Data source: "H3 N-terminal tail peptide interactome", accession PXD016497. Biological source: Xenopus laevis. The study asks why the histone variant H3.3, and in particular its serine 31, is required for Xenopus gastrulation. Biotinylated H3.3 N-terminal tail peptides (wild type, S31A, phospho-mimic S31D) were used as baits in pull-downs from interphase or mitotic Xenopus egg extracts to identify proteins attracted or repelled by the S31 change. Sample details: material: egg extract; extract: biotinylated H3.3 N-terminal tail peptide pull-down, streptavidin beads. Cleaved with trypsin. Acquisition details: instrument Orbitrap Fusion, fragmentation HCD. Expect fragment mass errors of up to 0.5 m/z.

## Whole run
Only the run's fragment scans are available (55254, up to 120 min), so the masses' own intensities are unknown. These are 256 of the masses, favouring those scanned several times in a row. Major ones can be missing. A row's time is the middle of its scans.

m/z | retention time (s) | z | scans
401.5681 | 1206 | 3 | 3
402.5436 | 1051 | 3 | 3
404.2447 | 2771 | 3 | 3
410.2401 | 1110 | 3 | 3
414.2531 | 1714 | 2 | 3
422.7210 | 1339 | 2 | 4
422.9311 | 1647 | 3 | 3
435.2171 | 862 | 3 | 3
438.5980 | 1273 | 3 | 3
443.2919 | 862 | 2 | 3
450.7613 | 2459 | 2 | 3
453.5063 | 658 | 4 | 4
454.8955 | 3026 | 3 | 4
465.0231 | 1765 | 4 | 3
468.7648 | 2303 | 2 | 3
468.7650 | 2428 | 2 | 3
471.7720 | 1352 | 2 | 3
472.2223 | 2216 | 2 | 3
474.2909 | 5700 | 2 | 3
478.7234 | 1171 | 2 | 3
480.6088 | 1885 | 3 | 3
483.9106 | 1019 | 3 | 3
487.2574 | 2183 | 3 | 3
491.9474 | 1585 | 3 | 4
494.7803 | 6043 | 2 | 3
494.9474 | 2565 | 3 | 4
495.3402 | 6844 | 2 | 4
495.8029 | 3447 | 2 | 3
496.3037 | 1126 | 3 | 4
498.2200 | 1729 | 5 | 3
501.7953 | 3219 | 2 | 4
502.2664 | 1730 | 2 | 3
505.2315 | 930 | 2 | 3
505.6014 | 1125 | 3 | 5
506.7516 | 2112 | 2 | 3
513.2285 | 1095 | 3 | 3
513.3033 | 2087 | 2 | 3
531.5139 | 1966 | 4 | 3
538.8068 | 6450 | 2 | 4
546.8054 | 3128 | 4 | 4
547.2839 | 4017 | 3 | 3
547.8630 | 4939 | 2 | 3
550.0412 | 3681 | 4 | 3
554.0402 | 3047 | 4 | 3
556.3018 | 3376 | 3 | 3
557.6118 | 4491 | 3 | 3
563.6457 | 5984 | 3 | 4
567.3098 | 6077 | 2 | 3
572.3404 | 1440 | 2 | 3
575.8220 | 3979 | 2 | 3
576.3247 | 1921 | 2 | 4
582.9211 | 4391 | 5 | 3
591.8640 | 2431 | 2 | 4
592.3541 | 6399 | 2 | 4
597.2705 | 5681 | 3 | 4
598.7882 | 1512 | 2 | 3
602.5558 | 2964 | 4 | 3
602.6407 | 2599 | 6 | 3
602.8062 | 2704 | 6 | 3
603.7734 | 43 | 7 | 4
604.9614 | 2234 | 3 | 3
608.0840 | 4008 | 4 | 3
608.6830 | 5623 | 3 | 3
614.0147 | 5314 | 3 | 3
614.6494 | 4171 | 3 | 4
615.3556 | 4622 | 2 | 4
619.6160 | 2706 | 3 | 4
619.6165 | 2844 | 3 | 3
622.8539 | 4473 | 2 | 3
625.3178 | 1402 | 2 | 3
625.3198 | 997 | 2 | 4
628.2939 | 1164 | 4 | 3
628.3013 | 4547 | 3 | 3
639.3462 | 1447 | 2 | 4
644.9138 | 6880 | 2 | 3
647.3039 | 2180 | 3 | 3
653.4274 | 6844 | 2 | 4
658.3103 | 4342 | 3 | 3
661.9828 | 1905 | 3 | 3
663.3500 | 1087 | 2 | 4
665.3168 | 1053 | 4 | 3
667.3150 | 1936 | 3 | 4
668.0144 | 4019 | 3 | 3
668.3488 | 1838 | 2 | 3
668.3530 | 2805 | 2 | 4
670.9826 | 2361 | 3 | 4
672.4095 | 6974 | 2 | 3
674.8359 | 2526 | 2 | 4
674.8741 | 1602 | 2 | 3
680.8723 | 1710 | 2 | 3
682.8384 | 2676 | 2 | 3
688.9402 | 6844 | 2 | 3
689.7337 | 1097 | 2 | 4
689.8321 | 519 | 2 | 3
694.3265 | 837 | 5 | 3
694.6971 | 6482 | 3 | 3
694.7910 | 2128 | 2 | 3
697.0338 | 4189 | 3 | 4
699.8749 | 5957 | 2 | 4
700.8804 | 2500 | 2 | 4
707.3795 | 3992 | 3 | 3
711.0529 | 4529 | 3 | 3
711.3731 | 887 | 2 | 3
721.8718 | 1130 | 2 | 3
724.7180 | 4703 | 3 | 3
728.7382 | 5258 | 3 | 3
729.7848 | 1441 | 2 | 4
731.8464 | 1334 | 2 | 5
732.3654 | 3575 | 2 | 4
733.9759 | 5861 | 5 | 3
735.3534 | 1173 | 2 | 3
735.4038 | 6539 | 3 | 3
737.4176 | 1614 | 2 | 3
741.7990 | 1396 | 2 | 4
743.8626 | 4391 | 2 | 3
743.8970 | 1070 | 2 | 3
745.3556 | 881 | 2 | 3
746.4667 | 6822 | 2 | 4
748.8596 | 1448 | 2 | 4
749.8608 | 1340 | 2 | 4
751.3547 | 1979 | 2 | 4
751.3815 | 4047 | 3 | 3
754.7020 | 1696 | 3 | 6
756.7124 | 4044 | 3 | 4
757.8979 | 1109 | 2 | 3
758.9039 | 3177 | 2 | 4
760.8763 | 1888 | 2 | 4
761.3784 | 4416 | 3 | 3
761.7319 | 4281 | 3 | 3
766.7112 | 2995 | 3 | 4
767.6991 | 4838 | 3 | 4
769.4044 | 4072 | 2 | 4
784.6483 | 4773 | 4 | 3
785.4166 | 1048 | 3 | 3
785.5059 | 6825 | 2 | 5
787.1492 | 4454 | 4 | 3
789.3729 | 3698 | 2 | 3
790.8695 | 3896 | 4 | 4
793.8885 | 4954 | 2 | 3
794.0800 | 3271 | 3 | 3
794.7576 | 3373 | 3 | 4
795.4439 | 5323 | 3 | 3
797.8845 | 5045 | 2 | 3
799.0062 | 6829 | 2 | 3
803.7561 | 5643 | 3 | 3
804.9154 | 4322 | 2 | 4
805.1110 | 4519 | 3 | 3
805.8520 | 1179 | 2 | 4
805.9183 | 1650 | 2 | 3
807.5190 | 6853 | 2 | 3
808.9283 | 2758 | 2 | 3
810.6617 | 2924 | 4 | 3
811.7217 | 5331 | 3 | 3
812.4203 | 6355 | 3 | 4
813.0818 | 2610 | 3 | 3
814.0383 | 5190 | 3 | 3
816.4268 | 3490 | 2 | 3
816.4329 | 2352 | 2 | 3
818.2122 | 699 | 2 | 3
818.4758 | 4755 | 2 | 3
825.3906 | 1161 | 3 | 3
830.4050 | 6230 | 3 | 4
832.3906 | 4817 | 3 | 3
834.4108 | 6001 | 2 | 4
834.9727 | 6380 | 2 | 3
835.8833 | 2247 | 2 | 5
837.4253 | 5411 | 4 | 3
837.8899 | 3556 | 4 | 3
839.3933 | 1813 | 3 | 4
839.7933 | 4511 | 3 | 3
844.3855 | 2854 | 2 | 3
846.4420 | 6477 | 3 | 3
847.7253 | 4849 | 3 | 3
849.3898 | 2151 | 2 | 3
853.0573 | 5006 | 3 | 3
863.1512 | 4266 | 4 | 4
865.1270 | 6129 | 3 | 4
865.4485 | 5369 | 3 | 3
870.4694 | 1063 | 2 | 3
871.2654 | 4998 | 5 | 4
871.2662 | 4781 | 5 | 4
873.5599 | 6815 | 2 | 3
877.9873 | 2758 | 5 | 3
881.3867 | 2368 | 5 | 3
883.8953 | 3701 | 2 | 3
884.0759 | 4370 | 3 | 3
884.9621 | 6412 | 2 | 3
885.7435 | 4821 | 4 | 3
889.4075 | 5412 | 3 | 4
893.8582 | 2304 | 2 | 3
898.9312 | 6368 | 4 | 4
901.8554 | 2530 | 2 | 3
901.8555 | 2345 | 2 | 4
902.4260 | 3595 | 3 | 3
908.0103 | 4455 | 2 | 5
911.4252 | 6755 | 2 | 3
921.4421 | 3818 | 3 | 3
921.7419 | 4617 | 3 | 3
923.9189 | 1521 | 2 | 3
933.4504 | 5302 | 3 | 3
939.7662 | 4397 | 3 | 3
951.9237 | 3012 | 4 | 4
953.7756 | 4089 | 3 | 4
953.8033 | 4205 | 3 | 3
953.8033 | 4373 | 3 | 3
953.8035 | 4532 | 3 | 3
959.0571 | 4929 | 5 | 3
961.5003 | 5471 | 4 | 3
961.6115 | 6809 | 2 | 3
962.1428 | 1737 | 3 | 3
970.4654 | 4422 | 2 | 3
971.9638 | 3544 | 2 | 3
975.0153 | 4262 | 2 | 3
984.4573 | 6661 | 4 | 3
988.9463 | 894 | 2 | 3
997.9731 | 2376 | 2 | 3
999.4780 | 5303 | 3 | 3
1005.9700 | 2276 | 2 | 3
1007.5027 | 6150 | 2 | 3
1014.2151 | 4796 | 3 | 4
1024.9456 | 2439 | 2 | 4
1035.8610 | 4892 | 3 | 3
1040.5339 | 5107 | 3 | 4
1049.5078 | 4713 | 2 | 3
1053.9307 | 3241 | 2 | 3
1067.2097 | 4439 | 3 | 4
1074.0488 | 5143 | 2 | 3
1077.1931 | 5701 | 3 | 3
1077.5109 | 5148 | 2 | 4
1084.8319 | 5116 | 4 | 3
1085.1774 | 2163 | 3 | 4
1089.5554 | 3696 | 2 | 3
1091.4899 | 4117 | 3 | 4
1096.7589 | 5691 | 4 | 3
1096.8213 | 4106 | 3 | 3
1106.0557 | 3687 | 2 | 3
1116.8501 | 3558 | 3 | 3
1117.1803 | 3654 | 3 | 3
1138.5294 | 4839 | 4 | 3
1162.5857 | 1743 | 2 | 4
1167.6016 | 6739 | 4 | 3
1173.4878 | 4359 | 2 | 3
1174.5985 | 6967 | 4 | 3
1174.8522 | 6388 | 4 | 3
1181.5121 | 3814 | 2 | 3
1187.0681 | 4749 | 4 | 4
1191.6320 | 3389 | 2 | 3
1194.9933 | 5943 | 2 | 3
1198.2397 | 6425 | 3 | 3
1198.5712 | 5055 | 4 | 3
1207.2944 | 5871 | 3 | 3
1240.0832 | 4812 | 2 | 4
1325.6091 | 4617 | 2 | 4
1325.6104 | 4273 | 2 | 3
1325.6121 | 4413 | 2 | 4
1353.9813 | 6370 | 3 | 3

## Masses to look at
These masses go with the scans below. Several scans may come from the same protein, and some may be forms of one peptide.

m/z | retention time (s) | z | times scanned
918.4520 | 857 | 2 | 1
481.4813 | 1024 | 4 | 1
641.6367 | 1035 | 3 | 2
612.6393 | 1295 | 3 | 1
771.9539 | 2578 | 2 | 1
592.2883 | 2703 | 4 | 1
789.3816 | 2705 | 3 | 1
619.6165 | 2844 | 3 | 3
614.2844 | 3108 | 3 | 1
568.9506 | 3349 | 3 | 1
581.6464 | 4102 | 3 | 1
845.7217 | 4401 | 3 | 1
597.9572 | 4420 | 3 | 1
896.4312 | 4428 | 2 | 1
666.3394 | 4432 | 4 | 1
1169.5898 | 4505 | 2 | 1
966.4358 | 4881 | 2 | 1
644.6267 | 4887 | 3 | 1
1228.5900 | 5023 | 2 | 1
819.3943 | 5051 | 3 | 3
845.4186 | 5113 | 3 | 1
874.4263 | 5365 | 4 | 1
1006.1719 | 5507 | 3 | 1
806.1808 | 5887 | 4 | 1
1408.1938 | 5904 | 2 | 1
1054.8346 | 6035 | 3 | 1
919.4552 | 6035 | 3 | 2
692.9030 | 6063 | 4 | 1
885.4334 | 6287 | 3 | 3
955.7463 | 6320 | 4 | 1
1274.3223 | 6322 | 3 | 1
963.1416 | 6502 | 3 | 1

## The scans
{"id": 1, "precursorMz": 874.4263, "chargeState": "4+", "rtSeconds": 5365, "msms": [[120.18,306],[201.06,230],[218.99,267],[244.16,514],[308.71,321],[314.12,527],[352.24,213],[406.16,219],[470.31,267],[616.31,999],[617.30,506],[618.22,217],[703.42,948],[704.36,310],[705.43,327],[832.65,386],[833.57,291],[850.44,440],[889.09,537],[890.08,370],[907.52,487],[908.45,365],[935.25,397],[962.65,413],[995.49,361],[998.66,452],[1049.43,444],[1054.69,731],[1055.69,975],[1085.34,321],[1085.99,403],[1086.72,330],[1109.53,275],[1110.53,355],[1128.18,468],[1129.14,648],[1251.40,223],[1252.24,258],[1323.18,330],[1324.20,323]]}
Interpretation: MSLPISATHLEINRQSSELFMDSGFSPLCQR
Est. probability: 90%
Assigned peaks: imm. F 120.18, b2-H2O 201.06, b2 218.99, y5++ 308.71, y6++ 352.24, y3 406.16, y5 616.31, y5 isotope 617.30, y6 703.42, y6 isotope 704.36, y7 850.44, y8 907.52, b19++ 1054.69, y10 1109.53, b20++ 1128.18, b22++ 1251.40, b24++ 1323.18

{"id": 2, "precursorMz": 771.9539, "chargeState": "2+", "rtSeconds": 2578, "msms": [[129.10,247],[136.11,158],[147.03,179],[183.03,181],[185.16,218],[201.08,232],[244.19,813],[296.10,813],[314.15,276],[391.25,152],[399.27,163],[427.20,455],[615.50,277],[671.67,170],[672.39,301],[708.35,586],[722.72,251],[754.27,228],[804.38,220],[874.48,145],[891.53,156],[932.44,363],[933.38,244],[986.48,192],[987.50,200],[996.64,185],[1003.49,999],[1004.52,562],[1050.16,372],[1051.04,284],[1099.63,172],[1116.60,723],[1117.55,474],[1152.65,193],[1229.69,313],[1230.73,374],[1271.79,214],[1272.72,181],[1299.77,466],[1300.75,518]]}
Interpretation: VTILIAQQREFPK
Est. probability: 99%
Assigned peaks: y1-H2O 129.10, y1 147.03, b2-H2O 183.03, b2 201.08, y2 244.19, b3-H2O 296.10, b3 314.15, y3 391.25, a4 399.27, b4 427.20, y10++ 615.50, y11++ 672.39, y12++ 722.72, y6 804.38, y7 932.44, y7 isotope 933.38, y8-NH3 986.48, y8 1003.49, y8 isotope 1004.52, y9-NH3 1099.63, y9 1116.60, y9 isotope 1117.55, b10 1152.65, y10 1229.69, b11 1299.77

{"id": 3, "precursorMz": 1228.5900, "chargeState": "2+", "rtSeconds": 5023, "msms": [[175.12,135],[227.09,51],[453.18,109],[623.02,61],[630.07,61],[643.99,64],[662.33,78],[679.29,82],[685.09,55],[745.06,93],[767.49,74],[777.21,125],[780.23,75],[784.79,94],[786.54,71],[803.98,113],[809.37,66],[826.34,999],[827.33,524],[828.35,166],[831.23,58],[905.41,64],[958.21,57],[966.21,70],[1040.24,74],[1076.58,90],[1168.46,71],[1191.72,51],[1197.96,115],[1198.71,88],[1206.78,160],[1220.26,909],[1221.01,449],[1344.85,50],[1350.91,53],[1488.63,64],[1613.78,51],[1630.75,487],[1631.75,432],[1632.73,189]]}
Interpretation: RFQAQSLGTTYVYDFPEMFR
Est. probability: 90%
Assigned peaks: y1 175.12, y3 453.18, y5-NH3 662.33, y5 679.29, y12++ 784.79, y6-NH3 809.37, y6 826.34, y6 isotope 827.33, b14-NH3 1613.78, b14 1630.75, b14 isotope 1631.75

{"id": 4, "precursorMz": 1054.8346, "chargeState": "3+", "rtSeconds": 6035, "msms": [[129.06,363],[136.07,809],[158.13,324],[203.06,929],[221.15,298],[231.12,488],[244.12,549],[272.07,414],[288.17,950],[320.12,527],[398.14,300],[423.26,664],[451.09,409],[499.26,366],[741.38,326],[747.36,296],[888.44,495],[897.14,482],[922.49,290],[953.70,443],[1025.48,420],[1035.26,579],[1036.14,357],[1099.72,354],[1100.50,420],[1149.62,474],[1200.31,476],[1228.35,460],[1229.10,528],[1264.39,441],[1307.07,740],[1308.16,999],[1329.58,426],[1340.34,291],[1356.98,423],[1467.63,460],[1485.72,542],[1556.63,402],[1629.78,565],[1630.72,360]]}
Interpretation: MVGYVSAGTVEYLYSED(-h2o)GSFHFLELNPR
Est. probability: 35%
Other candidates: MVGYVSAGTVEYLYS(-h2o)EDGSFHFLELNPR, 20%; MVGYVSAGTVEYLYSEDGS(-h2o)FHFLELNPR, 20%; MVGYVSAGTVEYLYSE(-h2o)DGSFHFLELNPR, 15%
The peaks do not settle the modification site.
Assigned peaks (first sequence): imm. Y 136.07, y1-NH3 158.13, a2 203.06, b2 231.12, y2 272.07, b3 288.17, b4 451.09, y4 499.26, y6 741.38, b8-H2O 747.36, y7 888.44, y15++ 897.14, y16++ 953.70, y8 1025.48, y17++ 1035.26, y18++ 1099.72, y21++ 1228.35, y23++ 1307.07, y24++ 1356.98, b27-H2O++ 1485.72, y14 1629.78, y14 isotope 1630.72

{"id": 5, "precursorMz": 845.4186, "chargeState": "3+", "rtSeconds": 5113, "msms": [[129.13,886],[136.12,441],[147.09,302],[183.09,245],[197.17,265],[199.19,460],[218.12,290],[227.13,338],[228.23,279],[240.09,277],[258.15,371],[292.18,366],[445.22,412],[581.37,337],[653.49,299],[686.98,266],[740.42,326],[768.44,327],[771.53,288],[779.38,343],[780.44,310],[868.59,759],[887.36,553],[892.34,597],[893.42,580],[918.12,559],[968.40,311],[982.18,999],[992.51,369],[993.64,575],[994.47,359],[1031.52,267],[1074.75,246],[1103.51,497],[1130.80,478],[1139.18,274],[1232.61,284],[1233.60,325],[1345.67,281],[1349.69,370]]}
Interpretation: EQYKPDMTPVLECIFSHAQVAK
Est. probability: 99%
Assigned peaks: y1-H2O 129.13, imm. Y 136.12, y1 147.09, y2 218.12, b2-H2O 240.09, b2 258.15, y4 445.22, y6 653.49, y7 740.42, y14++ 771.53, y8 887.36, b7 892.34, y18++ 993.64, y10 1103.51, y20++ 1139.18, y11 1232.61, y12 1345.67

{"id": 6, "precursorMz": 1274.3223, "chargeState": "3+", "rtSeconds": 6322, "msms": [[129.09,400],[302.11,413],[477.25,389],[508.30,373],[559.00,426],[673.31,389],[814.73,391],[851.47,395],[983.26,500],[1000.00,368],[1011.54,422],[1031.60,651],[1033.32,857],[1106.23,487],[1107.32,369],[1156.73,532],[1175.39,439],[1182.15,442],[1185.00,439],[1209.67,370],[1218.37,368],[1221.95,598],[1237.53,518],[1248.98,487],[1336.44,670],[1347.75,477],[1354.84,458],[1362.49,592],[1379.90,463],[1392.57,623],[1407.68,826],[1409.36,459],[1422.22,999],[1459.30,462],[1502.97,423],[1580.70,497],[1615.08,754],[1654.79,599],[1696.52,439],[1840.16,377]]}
Interpretation: VMAQYASNITSVLCQFPSQ(deam)QIASILDSHAATLQRK
Est. probability: 20%
Other candidates: VMAQYASNITSVLCQFPSQQ(deam)IASILDSHAATLQRK, 20%; VMAQYASNITSVLCQFPSQQIASILDSHAATLQRK with an M+1 precursor, 10%; VMAQYASNITSVLCQ(deam)FPSQQIASILDSHAATLQRK, 5%
Assigned peaks (first sequence): y1-H2O 129.09, b3 302.11, y9 1011.54, y19++ 1033.32, y22++ 1221.95, y26++ 1422.22, y30++ 1615.08, y31++ 1696.52

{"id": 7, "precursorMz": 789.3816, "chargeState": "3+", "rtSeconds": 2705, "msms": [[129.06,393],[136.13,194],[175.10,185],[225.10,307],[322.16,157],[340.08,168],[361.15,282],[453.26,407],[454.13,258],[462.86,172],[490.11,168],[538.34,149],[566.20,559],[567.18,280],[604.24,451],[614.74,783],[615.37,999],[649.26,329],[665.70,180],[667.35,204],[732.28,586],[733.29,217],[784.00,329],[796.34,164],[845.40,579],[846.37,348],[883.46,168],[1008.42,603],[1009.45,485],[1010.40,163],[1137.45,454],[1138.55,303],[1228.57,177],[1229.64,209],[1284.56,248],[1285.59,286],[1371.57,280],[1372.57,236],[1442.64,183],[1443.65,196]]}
Interpretation: HSDLITKEASFEYLQNEGER
Est. probability: 99%
Assigned peaks: imm. Y 136.13, y1 175.10, b2 225.10, b3-H2O 322.16, b3 340.08, y3 361.15, b4 453.26, b8++ 462.86, y4 490.11, a5 538.34, b5 566.20, b5 isotope 567.18, y5 604.24, b11++ 615.37, b6-H2O 649.26, b6 667.35, y6 732.28, y6 isotope 733.29, y7 845.40, y7 isotope 846.37, y8 1008.42, y8 isotope 1009.45, y9 1137.45, y9 isotope 1138.55, b11 1229.64, y10 1284.56, y11 1371.57, y11 isotope 1372.57, y12 1442.64, y12 isotope 1443.65

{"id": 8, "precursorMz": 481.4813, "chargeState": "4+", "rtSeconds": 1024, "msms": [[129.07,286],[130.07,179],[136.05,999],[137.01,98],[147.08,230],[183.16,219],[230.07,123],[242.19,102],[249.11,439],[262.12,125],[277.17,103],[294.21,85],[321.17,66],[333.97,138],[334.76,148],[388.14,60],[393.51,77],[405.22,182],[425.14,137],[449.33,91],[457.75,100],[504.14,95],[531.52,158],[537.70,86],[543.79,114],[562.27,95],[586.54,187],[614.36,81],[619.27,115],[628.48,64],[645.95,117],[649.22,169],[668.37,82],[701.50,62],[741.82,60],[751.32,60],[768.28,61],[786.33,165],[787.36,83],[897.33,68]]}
Interpretation: YLQVETQFQHSHYDK
Est. probability: 99%
Assigned peaks: y1-H2O 129.07, imm. Y 136.05, y1 147.08, a2 249.11, y2 262.12, b2 277.17, b3-NH3 388.14, b3 405.22, y3 425.14, y7++ 457.75, b4 504.14, y8++ 531.52, y4 562.27, y10++ 645.95, y5 649.22, y11-H2O++ 701.50, y6-H2O 768.28, y6 786.33, y6 isotope 787.36, y7-NH3 897.33

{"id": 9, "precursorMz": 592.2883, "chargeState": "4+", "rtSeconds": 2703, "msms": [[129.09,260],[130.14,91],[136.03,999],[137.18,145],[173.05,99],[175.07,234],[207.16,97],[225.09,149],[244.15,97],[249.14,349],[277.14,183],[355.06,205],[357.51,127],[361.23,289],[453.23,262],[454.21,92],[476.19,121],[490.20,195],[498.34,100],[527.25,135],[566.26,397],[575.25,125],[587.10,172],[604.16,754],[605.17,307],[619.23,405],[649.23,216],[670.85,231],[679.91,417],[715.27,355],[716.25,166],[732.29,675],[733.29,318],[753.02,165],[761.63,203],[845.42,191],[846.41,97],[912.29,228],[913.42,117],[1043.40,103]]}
The same neutral mass as scan 7, in a different charge state and at about the same time. The peaks in common include scan 7's b4, b5, y1, y3, y4, y5, y6 and y7.
Interpretation: HSDLITKEASFEYLQNEGER
Est. probability: 99%
Assigned peaks: imm. Y 136.03, y1 175.07, b2-H2O 207.16, b2 225.09, y3 361.23, b4 453.23, b4 isotope 454.21, y4 490.20, b9++ 498.34, b5 566.26, y5 604.16, y5 isotope 605.17, b6-H2O 649.23, b12++ 679.91, y6 732.29, y6 isotope 733.29, b13++ 761.63, y7 845.42, y7 isotope 846.41

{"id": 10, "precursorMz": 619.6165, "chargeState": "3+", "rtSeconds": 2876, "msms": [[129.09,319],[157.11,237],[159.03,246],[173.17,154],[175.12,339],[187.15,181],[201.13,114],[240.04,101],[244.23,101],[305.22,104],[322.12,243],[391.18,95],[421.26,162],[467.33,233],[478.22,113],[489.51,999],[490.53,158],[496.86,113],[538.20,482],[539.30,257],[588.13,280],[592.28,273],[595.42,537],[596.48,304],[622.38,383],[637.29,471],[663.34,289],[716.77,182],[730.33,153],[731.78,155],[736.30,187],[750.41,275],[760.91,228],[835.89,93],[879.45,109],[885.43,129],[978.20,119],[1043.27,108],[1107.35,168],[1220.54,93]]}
Interpretation: SVDRM(ox)EDEELVSEFR
Est. probability: 99%
Assigned peaks: y1-H2O 157.11, a2 159.03, y1 175.12, b2 187.15, y2-NH3 305.22, y2 322.12, b8++ 489.51, y4 538.20, b5-NH3 588.13, y5 637.29, y6 750.41, y13++ 835.89, y7 879.45, y14++ 885.43, b8 978.20, b9 1107.35, b10 1220.54

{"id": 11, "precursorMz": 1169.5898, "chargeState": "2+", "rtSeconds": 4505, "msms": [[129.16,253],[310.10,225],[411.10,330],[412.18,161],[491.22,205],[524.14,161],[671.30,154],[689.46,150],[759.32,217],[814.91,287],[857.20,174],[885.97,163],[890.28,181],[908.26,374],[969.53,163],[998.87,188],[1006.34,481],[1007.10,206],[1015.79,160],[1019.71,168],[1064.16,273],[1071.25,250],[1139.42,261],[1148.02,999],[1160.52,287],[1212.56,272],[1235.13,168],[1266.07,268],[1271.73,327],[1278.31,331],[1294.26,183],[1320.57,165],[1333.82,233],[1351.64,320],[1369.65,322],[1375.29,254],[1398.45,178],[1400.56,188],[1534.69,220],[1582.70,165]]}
Interpretation: TPEYPNGREIIVICNDITYK
Est. probability: 90%
Assigned peaks: y2 or b3-H2O 310.10, y3 411.10, b4 491.22, y4 524.14, b7 759.32, b16++ 908.26, y8 969.53, y17++ 1006.34, b10-H2O 1139.42, parent-H2O++ 1160.52, b12-H2O 1351.64, b12 1369.65

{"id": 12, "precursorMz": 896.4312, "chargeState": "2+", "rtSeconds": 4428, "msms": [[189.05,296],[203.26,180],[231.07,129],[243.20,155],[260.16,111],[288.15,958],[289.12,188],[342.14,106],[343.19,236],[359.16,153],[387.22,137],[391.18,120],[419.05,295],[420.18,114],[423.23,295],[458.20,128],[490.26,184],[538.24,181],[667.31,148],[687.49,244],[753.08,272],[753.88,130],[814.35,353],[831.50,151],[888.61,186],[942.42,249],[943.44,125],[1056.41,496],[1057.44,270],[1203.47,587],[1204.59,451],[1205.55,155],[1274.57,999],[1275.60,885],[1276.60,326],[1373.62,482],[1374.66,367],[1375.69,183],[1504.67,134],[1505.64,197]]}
Interpretation: MGVMVAFNKFEDFTR
Est. probability: 99%
Assigned peaks: b2 189.05, a3 260.16, b3 288.15, a4 391.18, b4 419.05, b4 isotope 420.18, y3 423.23, a5 490.26, y4 538.24, y5 667.31, y11++ 687.49, y12++ 753.08, y6 814.35, y7 942.42, y7 isotope 943.44, y8 1056.41, y8 isotope 1057.44, y9 1203.47, y9 isotope 1204.59, y10 1274.57, y10 isotope 1275.60, y11 1373.62, y11 isotope 1374.66, y12 1504.67

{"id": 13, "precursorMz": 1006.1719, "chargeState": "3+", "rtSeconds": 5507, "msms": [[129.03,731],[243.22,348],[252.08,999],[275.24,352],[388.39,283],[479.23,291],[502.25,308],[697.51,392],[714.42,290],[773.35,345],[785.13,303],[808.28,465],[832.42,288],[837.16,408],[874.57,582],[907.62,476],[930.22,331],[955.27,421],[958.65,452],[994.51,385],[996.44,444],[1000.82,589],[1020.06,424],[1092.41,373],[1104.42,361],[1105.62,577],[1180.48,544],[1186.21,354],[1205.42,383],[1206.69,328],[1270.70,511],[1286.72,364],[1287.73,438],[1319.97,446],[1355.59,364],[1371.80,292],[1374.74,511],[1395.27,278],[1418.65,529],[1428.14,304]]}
Interpretation: HNQVESIFLSAIDLYGHQFCPDNLKK
Est. probability: 90%
Assigned peaks: y1-H2O 129.03, b2 252.08, y2 275.24, y3 388.39, b4 479.23, y4 502.25, y6 714.42, b7 808.28, b8 955.27, y9 1092.41, y21++ 1205.42, y11 1286.72, b24++ 1371.80

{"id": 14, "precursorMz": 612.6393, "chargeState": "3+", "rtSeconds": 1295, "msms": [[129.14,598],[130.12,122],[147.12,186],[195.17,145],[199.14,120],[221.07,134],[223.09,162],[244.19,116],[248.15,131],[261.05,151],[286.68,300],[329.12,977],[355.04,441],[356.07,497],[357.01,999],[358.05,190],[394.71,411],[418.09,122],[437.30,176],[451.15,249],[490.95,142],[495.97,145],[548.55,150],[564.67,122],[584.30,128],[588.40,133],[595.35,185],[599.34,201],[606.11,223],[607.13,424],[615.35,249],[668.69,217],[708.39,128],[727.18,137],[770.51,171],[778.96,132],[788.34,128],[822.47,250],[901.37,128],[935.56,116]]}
Interpretation: HGHMHGMLINTPYVTK
Est. probability: 99%
Assigned peaks: y1-H2O 129.14, y1 147.12, b2 195.17, y2 248.15, b6++ 329.12, y6++ 355.04, b7++ 394.71, b8++ 451.15, b10++ 564.67, b11++ 615.35, y6 708.39, b7 788.34, y7 822.47, b8 901.37, y8 935.56

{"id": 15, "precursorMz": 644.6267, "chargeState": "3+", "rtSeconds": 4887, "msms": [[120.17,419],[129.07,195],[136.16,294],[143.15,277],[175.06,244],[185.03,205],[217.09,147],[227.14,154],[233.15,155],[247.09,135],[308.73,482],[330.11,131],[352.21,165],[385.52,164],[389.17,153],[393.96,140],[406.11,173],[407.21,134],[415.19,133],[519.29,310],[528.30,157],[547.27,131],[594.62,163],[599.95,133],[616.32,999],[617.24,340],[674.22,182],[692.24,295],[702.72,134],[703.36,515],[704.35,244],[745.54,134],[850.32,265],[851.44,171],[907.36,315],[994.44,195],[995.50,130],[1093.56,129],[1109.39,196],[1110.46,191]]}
Compared with scan 1, this peptide measures about 1562.82 Da lighter. The peaks in common include scan 1's y3, y5, y5++, y6, y6++, y7, y8 and y10.
Interpretation: QSSELFMDSGFSPLCQR
Est. probability: 99%
Assigned peaks: imm. F 120.17, y1 175.06, y5++ 308.73, y6++ 352.21, y3-NH3 389.17, y3 406.11, y4 519.29, y5 616.32, y5 isotope 617.24, b6-H2O 674.22, b6 692.24, y6 703.36, y6 isotope 704.35, y7 850.32, y7 isotope 851.44, y8 907.36, y9 994.44, y9 isotope 995.50, y10 1109.39

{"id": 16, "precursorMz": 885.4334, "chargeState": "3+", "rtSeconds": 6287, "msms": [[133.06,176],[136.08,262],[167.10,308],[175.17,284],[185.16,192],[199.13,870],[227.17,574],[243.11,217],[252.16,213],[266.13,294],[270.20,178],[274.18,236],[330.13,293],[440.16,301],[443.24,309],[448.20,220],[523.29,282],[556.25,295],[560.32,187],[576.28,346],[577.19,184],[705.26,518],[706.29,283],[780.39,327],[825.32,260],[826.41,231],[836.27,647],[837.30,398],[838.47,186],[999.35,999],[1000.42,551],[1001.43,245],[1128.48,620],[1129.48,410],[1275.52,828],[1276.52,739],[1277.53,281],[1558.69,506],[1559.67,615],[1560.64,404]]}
Interpretation: IIEEAPATVATPSVFEYMEQCAVR
Est. probability: 99%
Assigned peaks: imm. Y 136.08, y1 175.17, a2 199.13, b2 227.17, b4++ 243.11, y2 274.18, y4 448.20, b5 556.25, y5 576.28, y6 705.26, y6 isotope 706.29, b8 825.32, y7 836.27, y7 isotope 837.30, y8 999.35, y8 isotope 1000.42, y9 1128.48, y9 isotope 1129.48, y10 1275.52, y10 isotope 1276.52, y13 1558.69

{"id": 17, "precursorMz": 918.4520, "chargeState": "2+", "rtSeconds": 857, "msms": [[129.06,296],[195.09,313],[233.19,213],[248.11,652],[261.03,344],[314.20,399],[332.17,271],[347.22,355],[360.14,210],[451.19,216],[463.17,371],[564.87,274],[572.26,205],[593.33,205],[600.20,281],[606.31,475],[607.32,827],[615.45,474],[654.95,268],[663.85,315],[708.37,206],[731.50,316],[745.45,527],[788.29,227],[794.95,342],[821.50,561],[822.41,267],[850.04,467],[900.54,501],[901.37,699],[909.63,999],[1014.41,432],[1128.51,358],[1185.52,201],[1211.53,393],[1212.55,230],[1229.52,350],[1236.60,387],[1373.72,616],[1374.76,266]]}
The same neutral mass as scan 14, in a different charge state, but 7 min earlier. Recurring here: scan 14's b7, b8, b8++, b10++, b11++, y2, y6 and y7.
Interpretation: HGHMHGMLINTPYVTK
Est. probability: 99%
Assigned peaks: y1-H2O 129.06, b2 195.09, y2 248.11, b3-H2O 314.20, b3 332.17, y3 347.22, b8++ 451.19, b4 463.17, b10++ 564.87, a5 572.26, b5 600.20, y5 607.32, b11++ 615.45, b12-H2O++ 654.95, b12++ 663.85, y6 708.37, b13++ 745.45, b7 788.29, b14++ 794.95, y14++ 821.50, y7 822.41, y15++ 850.04, b8 901.37, parent-H2O++ 909.63, b9 1014.41, b10 1128.51, b11-H2O 1211.53, b11 1229.52, y11 1236.60, y12 1373.72, y12 isotope 1374.76

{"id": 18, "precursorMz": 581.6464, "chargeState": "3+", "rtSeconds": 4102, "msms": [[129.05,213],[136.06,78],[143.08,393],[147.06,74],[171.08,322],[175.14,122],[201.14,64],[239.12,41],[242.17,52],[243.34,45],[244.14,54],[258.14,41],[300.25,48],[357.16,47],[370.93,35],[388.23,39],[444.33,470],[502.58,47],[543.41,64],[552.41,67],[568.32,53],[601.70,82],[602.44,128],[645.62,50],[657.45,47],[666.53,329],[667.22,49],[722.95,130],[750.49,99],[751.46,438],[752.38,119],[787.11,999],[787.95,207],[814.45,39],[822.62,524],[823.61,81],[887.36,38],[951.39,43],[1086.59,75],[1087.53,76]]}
Interpretation: VAAGIEVTDYRFFVR
Est. probability: 99%
Assigned peaks: imm. Y 136.06, a2 143.08, b2 171.08, y1 175.14, b3 242.17, y6++ 444.33, y8++ 552.41, y4 568.32, y9++ 601.70, y10-H2O++ 657.45, y10++ 666.53, y11++ 722.95, y12++ 751.46, y13++ 787.11, y14++ 822.62, y6 887.36, y8-NH3 1086.59

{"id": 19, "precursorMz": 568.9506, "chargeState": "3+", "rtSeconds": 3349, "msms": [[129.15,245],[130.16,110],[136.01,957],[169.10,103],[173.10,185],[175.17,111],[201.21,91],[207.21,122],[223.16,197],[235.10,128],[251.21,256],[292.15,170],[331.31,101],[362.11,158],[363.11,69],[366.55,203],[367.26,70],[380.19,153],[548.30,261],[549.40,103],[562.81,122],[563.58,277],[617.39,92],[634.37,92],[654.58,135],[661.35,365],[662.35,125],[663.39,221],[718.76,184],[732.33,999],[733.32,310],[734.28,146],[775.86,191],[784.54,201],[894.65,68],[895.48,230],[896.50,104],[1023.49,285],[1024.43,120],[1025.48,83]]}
Interpretation: HLEPALAYQLELNR + a calcium ion in place of two protons (+37.947 Da) (site open)
Est. probability: 90%
Assigned peaks: imm. Y 136.01, y1 175.17, a2 223.16, b2 251.21, b6++ 331.31, b3-H2O 362.11, b3 380.19, b5 548.30, b5 isotope 549.40, b6 661.35, b6 isotope 662.35, y11++ 663.39, b7 732.33, b7 isotope 733.32, y13++ 784.54, b8 895.48, b8 isotope 896.50, b9 1023.49, b9 isotope 1024.43

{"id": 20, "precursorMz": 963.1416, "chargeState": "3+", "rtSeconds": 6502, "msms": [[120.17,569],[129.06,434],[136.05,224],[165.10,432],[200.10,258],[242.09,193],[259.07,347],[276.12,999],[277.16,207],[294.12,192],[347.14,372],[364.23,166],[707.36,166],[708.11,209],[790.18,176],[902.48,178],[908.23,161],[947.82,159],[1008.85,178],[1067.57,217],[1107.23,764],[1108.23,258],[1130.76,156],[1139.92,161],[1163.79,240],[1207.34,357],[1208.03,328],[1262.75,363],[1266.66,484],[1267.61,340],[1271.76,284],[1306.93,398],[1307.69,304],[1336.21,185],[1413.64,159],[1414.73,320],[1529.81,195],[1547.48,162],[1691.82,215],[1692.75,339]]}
Interpretation: FQAQSLGTTYVYDFPEMFRQALFK
Est. probability: 90%
Assigned peaks: imm. F 120.17, y1-H2O 129.06, imm. Y 136.05, b2-NH3 259.07, b2 276.12, y2 294.12, b3 347.14, y11++ 707.36, y23-H2O+++ 908.23, y18++ 1107.23, y19++ 1163.79, y20++ 1207.34, y10 1266.66, y10 isotope 1267.61, y22++ 1306.93, y11 1413.64, y13 1691.82

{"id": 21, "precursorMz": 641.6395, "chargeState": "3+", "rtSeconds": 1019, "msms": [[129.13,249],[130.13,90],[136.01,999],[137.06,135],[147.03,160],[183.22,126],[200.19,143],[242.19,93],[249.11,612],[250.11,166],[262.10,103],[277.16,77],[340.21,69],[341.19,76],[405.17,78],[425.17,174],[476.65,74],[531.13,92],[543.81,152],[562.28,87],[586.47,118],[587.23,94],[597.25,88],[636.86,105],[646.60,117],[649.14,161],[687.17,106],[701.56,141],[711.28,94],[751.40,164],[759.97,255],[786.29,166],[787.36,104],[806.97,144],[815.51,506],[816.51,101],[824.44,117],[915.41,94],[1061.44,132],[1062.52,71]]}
Same neutral mass as scan 8, in a different charge state and at about the same time. Shared peaks include scan 8's b3, y1, y2, y3, y4, y5, y6 and y8++.
Interpretation: YLQVETQFQHSHYDK
Est. probability: 99%
Assigned peaks: y1-H2O 129.13, imm. Y 136.01, y1 147.03, a2 249.11, y2 262.10, b2 277.16, b3 405.17, y3 425.17, y8++ 531.13, y4 562.28, y10-H2O++ 636.86, y5 649.14, y12++ 759.97, y6 786.29, y6 isotope 787.36, y8 1061.44, y8 isotope 1062.52

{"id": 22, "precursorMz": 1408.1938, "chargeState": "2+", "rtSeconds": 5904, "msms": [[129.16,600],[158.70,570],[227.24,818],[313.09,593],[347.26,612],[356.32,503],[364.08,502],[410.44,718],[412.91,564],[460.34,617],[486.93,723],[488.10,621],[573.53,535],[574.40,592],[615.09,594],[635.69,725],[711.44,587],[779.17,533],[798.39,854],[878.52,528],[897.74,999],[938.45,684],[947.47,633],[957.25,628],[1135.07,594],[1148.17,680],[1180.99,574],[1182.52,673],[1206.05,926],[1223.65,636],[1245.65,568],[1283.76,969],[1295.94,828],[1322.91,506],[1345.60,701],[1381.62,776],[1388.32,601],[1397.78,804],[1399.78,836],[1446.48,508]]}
Interpretation: LLETESFQNNEIDTGWLDHLIAEK
Est. probability: 90%
Assigned peaks: y1-H2O 129.16, b2 227.24, y3 347.26, b3 356.32, y4 460.34, y5 573.53, y8 938.45, y12 1397.78

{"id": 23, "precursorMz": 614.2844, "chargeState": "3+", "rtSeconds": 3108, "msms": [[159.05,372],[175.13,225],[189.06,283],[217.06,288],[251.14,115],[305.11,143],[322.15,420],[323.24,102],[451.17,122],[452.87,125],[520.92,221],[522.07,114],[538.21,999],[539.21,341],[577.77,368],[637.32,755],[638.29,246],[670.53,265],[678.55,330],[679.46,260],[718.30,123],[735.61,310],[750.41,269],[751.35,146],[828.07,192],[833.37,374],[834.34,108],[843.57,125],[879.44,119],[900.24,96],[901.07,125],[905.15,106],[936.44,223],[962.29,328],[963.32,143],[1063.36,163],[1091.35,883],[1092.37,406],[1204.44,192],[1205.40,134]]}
Relative to scan 10, the neutral mass is about 16.00 Da lighter. Recurring here: scan 10's y1, y2, y4, y5, y6 and y7. Shifted by that mass, divided by the ion's charge: that scan's b8 to 962.29, b9 to 1091.35, b10 to 1204.44, y13++ to 828.07.
Interpretation: SVDRMEDEELVSEFR
Est. probability: 99%
Assigned peaks: a2 159.05, y1 175.13, y2-NH3 305.11, y2 322.15, y3 451.17, y4 538.21, y4 isotope 539.21, y5 637.32, y5 isotope 638.29, b6 718.30, y6 750.41, y6 isotope 751.35, y13++ 828.07, b7 833.37, b7 isotope 834.34, y7 879.44, b8 962.29, b8 isotope 963.32, b9 1091.35, b9 isotope 1092.37, b10 1204.44, b10 isotope 1205.40

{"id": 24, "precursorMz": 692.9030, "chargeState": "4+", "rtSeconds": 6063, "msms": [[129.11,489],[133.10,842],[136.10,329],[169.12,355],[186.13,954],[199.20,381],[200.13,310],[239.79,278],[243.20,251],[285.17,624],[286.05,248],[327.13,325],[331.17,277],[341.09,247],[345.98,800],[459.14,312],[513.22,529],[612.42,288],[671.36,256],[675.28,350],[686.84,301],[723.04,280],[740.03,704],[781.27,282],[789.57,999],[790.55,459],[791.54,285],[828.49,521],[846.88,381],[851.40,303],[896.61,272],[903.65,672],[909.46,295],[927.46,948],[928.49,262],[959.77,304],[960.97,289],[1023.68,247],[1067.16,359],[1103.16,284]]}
Interpretation: GQVLPAATLLNIVDVELISERVKYK
Est. probability: 90%
Assigned peaks: y1-H2O 129.11, imm. Y 136.10, b2 186.13, b3 285.17, y12++ 740.03, y13++ 789.57, b9 851.40, y7 909.46, y16++ 959.77

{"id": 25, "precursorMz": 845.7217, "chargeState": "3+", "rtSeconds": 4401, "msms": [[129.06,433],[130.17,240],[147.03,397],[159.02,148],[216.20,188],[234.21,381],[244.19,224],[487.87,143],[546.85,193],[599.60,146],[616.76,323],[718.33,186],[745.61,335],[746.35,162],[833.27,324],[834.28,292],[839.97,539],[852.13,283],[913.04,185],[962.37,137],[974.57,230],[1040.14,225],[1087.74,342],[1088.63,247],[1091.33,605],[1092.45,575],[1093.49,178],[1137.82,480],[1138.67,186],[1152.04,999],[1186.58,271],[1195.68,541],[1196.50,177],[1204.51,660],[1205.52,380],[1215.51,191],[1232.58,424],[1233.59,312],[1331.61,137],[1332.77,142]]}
Against scan 23, this peptide measures about 694.31 Da heavier. Recurring here: scan 23's b6, b7, b8, b9 and b10. Moved by the same mass: scan 23's y4 to 1232.58 (y10 here), y5 to 1331.61 (y11 here).
Interpretation: SVDRMEDEELVSEFRTFCQSK
Est. probability: 99%
Assigned peaks: y1-H2O 129.06, y1 147.03, a2 159.02, y2 234.21, y10++ 616.76, b6 718.33, y18+++ 745.61, b7 833.27, parent-H2O+++ 839.97, y14++ 852.13, b8 962.37, b18++ 1087.74, b9 1091.33, b10 1204.51, b10 isotope 1205.52, y10-NH3 or y20-H2O++ 1215.51, y10 1232.58, y10 isotope 1233.59, y11 1331.61, y11 isotope 1332.77

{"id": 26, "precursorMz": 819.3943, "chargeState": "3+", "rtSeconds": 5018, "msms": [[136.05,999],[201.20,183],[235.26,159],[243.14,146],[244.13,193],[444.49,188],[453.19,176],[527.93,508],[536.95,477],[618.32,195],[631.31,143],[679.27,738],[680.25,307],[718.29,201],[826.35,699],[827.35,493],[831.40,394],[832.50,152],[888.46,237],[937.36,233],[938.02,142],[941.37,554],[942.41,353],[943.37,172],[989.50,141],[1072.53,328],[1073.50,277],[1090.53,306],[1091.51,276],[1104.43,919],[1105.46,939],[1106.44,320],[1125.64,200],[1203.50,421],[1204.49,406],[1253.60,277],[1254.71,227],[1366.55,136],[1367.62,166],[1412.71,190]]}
Same neutral mass as scan 3, at another charge and at about the same time. Shared peaks include scan 3's y3, y5 and y6.
Interpretation: RFQAQSLGTTYVYDFPEMFR
Est. probability: 99%
Assigned peaks: imm. Y 136.05, b4-H2O++ 243.14, b8++ 444.49, y3 453.19, b10-H2O++ 536.95, b11-H2O++ 618.32, b5 631.31, y5 679.27, y5 isotope 680.25, b6 718.29, y6 826.35, b7 831.40, b7 isotope 832.50, b8 888.46, b16++ 938.02, y7 941.37, y7 isotope 942.41, b9 989.50, b10-H2O 1072.53, b10-H2O isotope 1073.50, b10 1090.53, y8 1104.43, y9 1203.50, b11 1253.60, b11 isotope 1254.71, y10 1366.55

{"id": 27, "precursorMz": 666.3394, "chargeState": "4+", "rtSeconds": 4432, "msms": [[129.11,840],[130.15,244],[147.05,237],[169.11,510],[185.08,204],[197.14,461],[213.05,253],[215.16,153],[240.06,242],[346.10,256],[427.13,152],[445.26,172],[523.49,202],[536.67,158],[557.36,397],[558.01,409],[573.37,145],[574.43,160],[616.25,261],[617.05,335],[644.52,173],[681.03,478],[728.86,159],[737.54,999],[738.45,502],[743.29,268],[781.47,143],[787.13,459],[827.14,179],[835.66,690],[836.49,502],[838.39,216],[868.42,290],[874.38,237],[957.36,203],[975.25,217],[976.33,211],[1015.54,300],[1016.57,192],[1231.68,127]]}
Compared with scan 5, this peptide measures about 128.09 Da heavier. The peaks in common include that scan's y1. Shifted by that mass: that scan's y2 to 346.10 (y3 here), y4 to 573.37 (y5 here), y6 to 781.47 (y7 here), y7 to 868.42 (y8 here), y8 to 1015.54 (y9 here).
Interpretation: EQYKPDMTPVLECIFSHAQVAKK
Est. probability: 99%
Assigned peaks: y1-H2O 129.11, y1 147.05, b2-H2O 240.06, y3 346.10, y4-H2O 427.13, y4 445.26, y15+++ 557.36, y5 573.37, y11++ 616.25, y6 644.52, y12++ 681.03, y13-NH3++ or y13-H2O++ 728.86, y13++ 737.54, b6-H2O 743.29, y7 781.47, y14++ 787.13, y15++ 835.66, y8 868.42, b7-H2O 874.38, b8-H2O 975.25, y9 1015.54, y9 isotope 1016.57, y11 1231.68

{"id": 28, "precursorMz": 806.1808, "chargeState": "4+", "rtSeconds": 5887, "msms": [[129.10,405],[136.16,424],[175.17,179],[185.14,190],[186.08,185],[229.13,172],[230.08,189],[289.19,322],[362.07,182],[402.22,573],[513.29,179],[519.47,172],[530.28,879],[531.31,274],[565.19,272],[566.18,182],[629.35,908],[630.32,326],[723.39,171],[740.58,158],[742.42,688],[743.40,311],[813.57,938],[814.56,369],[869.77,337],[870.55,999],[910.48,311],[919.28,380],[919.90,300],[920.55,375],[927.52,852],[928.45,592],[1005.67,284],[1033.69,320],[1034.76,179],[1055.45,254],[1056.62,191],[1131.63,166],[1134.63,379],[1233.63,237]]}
Interpretation: SGEKYPKDILTYTELVLDTQGQLVQLNR
Est. probability: 99%
Assigned peaks: imm. Y 136.16, y1 175.17, y2 289.19, y3 or b4 402.22, y4-NH3 513.29, y4 530.28, y4 isotope 531.31, b5 565.19, y5 629.35, y5 isotope 630.32, b19+++ 723.39, y6 742.42, y6 isotope 743.40, b14++ 813.57, b15++ 869.77, y7 870.55, b16-H2O++ or y8-NH3 910.48, b16++ 919.28, y8 927.52, y8 isotope 928.45, b18++ 1033.69, y9 1055.45, y9 isotope 1056.62, b10 1131.63

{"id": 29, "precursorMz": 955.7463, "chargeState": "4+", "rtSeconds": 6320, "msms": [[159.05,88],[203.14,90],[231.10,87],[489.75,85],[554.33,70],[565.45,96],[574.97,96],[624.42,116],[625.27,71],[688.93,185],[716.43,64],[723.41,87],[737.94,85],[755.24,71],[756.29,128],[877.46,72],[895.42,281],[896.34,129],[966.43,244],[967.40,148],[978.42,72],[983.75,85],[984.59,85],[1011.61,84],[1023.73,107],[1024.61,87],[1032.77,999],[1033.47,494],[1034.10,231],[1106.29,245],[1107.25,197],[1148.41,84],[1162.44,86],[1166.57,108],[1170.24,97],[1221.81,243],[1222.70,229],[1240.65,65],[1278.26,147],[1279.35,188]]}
Interpretation: VMAQYASNITSVLCQFPSQQIASILDSHAATLQRK
Est. probability: 90%
Assigned peaks: a2 203.14, b2 231.10, b9++ 489.75, y19+++ 688.93, y6 716.43, a7 723.41, y20+++ 737.94, b9 978.42, y9 1011.61, y19++ 1032.77, y20++ 1106.29, b11-H2O 1148.41, b11 1166.57, y21++ 1170.24, y22++ 1221.81, y23++ 1278.26

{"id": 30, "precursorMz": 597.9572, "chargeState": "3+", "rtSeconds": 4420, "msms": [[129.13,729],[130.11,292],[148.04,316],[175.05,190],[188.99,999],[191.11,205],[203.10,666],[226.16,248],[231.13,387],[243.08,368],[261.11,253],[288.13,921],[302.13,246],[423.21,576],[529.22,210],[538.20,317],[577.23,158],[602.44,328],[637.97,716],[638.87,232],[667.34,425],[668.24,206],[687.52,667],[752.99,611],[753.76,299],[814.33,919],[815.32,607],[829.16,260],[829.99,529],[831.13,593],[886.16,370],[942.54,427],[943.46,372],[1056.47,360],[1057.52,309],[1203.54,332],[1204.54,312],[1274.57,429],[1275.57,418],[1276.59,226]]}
The same neutral mass as scan 12, in a different charge state and at about the same time. Shared peaks include scan 12's y5, y6, y7, y8, y9, y10, y11++ and y12++.
Interpretation: MGVMVAFNKFEDFTR
Est. probability: 99%
Assigned peaks: y1 175.05, b2 188.99, b3 288.13, y3 423.21, y8++ 529.22, y4 538.20, y9++ 602.44, y10++ 637.97, y5 667.34, y5 isotope 668.24, y11++ 687.52, y12++ 752.99, y6 814.33, y6 isotope 815.32, y14++ 831.13, y7 942.54, y8 1056.47, y9 1203.54, y9 isotope 1204.54, y10 1274.57, y10 isotope 1275.57

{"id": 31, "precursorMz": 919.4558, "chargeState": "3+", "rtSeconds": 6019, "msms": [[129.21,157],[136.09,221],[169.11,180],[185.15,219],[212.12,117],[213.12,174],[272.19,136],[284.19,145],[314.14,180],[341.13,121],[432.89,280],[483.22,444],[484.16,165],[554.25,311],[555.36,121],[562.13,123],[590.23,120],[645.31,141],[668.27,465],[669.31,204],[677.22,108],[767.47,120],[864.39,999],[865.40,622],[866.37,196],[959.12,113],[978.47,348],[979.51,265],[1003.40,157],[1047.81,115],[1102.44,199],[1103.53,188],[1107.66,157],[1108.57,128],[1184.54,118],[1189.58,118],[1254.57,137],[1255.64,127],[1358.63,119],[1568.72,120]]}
Interpretation: VLYGETPWGVSPICFENPVNAPNPR
Est. probability: 99%
Assigned peaks: imm. Y 136.09, a2 185.15, b2 213.12, y2 272.19, y8++ 432.89, y4 483.22, y4 isotope 484.16, y5 554.25, y5 isotope 555.36, b5 562.13, b6-H2O 645.31, y6 668.27, y6 isotope 669.31, y7 767.47, y8 864.39, y8 isotope 865.40, y9 978.47, y9 isotope 979.51, b9 1003.40, y19++ 1047.81, b10 or b20++ 1102.44, y10 1107.66, y10 isotope 1108.57, b11 1189.58, y11 1254.57, y11 isotope 1255.64

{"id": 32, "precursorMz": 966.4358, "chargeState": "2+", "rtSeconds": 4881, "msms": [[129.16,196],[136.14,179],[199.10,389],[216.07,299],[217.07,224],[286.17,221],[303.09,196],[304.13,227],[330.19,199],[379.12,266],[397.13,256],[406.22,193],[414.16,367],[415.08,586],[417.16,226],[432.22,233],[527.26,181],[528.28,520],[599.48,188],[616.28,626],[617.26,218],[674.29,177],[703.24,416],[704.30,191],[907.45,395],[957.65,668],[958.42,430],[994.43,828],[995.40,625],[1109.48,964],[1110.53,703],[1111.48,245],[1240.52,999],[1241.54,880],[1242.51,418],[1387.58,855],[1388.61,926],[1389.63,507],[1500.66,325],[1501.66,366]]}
Same neutral mass as scan 15, in a different charge state and at about the same time. Recurring here: scan 15's y3, y5, y6, y8, y9 and y10.
Interpretation: QSSELFMDSGFSPLCQR
Est. probability: 99%
Assigned peaks: b2-NH3 199.10, b2 216.07, y2-NH3 or b3-NH3 286.17, b3 or y2 303.09, y3 406.22, b4-H2O 414.16, b4-NH3 415.08, b4 432.22, b5-H2O 527.26, b5-NH3 528.28, y5 616.28, y5 isotope 617.26, b6-H2O 674.29, y6 703.24, y6 isotope 704.30, y8 907.45, parent-H2O++ 957.65, y9 994.43, y9 isotope 995.40, y10 1109.48, y10 isotope 1110.53, y11 1240.52, y11 isotope 1241.54, y12 1387.58, y12 isotope 1388.61, y13 1500.66, y13 isotope 1501.66

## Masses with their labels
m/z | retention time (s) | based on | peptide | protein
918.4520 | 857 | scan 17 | HGHMHGMLINTPYVTK | acetyl-CoA carboxylase (A0A1L8HZX3)
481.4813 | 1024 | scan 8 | YLQVETQFQHSHYDK | acetyl-CoA carboxylase (A0A1L8HZX3)
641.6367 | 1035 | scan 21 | YLQVETQFQHSHYDK | acetyl-CoA carboxylase (A0A1L8HZX3)
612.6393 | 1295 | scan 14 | HGHMHGMLINTPYVTK | acetyl-CoA carboxylase (A0A1L8HZX3)
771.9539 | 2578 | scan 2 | VTILIAQQREFPK | acetyl-CoA carboxylase (A0A1L8HZX3)
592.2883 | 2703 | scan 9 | HSDLITKEASFEYLQNEGER | acetyl-CoA carboxylase (A0A1L8HZX3)
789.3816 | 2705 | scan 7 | HSDLITKEASFEYLQNEGER | acetyl-CoA carboxylase (A0A1L8HZX3)
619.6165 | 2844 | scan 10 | SVDRM(ox)EDEELVSEFR | acetyl-CoA carboxylase (A0A1L8HZX3)
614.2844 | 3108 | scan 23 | SVDRMEDEELVSEFR | acetyl-CoA carboxylase (A0A1L8HZX3)
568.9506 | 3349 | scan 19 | HLEPALAYQLELNR, carrying a calcium ion in place of two protons (+37.947 Da) at an undetermined site | acetyl-CoA carboxylase (A0A1L8HZX3)
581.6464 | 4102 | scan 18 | VAAGIEVTDYRFFVR | acetyl-CoA carboxylase (A0A1L8HZX3)
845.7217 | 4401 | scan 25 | SVDRMEDEELVSEFRTFCQSK | acetyl-CoA carboxylase (A0A1L8HZX3)
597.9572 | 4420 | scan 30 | MGVMVAFNKFEDFTR | acetyl-CoA carboxylase (A0A1L8HZX3)
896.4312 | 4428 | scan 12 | MGVMVAFNKFEDFTR | acetyl-CoA carboxylase (A0A1L8HZX3)
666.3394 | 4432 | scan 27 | EQYKPDMTPVLECIFSHAQVAKK | acetyl-CoA carboxylase (A0A1L8HZX3)
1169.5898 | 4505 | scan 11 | TPEYPNGREIIVICNDITYK | acetyl-CoA carboxylase (A0A1L8HZX3)
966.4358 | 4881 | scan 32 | QSSELFMDSGFSPLCQR | acetyl-CoA carboxylase (A0A1L8HZX3)
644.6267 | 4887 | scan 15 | QSSELFMDSGFSPLCQR | acetyl-CoA carboxylase (A0A1L8HZX3)
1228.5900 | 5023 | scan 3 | RFQAQSLGTTYVYDFPEMFR | acetyl-CoA carboxylase (A0A1L8HZX3)
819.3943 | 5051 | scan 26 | RFQAQSLGTTYVYDFPEMFR | acetyl-CoA carboxylase (A0A1L8HZX3)
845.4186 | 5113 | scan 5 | EQYKPDMTPVLECIFSHAQVAK | acetyl-CoA carboxylase (A0A1L8HZX3)
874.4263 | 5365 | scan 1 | MSLPISATHLEINRQSSELFMDSGFSPLCQR | acetyl-CoA carboxylase (A0A1L8HZX3)
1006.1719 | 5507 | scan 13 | HNQVESIFLSAIDLYGHQFCPDNLKK | acetyl-CoA carboxylase (A0A1L8HZX3)
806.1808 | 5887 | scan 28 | SGEKYPKDILTYTELVLDTQGQLVQLNR | acetyl-CoA carboxylase (A0A1L8HZX3)
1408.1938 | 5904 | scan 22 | LLETESFQNNEIDTGWLDHLIAEK | acetyl-CoA carboxylase (A0A1L8HZX3)
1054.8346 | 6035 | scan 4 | MVGYVSAGTVEYLYSED(-h2o)GSFHFLELNPR (site uncertain) | acetyl-CoA carboxylase (A0A1L8HZX3)
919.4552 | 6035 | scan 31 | VLYGETPWGVSPICFENPVNAPNPR | acetyl-CoA carboxylase (A0A1L8HZX3)
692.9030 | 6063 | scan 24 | GQVLPAATLLNIVDVELISERVKYK | acetyl-CoA carboxylase (A0A1L8HZX3)
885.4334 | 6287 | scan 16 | IIEEAPATVATPSVFEYMEQCAVR | acetyl-CoA carboxylase (A0A1L8HZX3)
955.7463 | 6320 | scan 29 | VMAQYASNITSVLCQFPSQQIASILDSHAATLQRK | acetyl-CoA carboxylase (A0A1L8HZX3)
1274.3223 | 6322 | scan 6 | VMAQYASNITSVLCQFPSQ(deam)QIASILDSHAATLQRK (only a guess) | acetyl-CoA carboxylase (A0A1L8HZX3), if the peptide is right
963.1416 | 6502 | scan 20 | FQAQSLGTTYVYDFPEMFRQALFK | acetyl-CoA carboxylase (A0A1L8HZX3)

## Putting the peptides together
- Scans 1, 2, 3, 4, 5, 7, 8, 9, 10, 11, 12, 13, 14, 15, 16, 17, 18, 19, 20, 21, 22, 23, 24, 25, 26, 27, 28, 29, 30, 31 and 32: 24 peptides of acetyl-CoA carboxylase (LOC108715603, A0A1L8HZX3). These scans cover residues 490-513, 517-544, 581-605, 700-723, 761-785, 1024-1058, 1097-1111, 1118-1140, 1200-1225, 1303-1348, 1397-1417, 1429-1441, 1459-1472, 1497-1511, 1516-1535, 1652-1667, 1674-1698, 1702-1729 and 1747-1766 of its 2426 residues. Scan 6 may belong here too.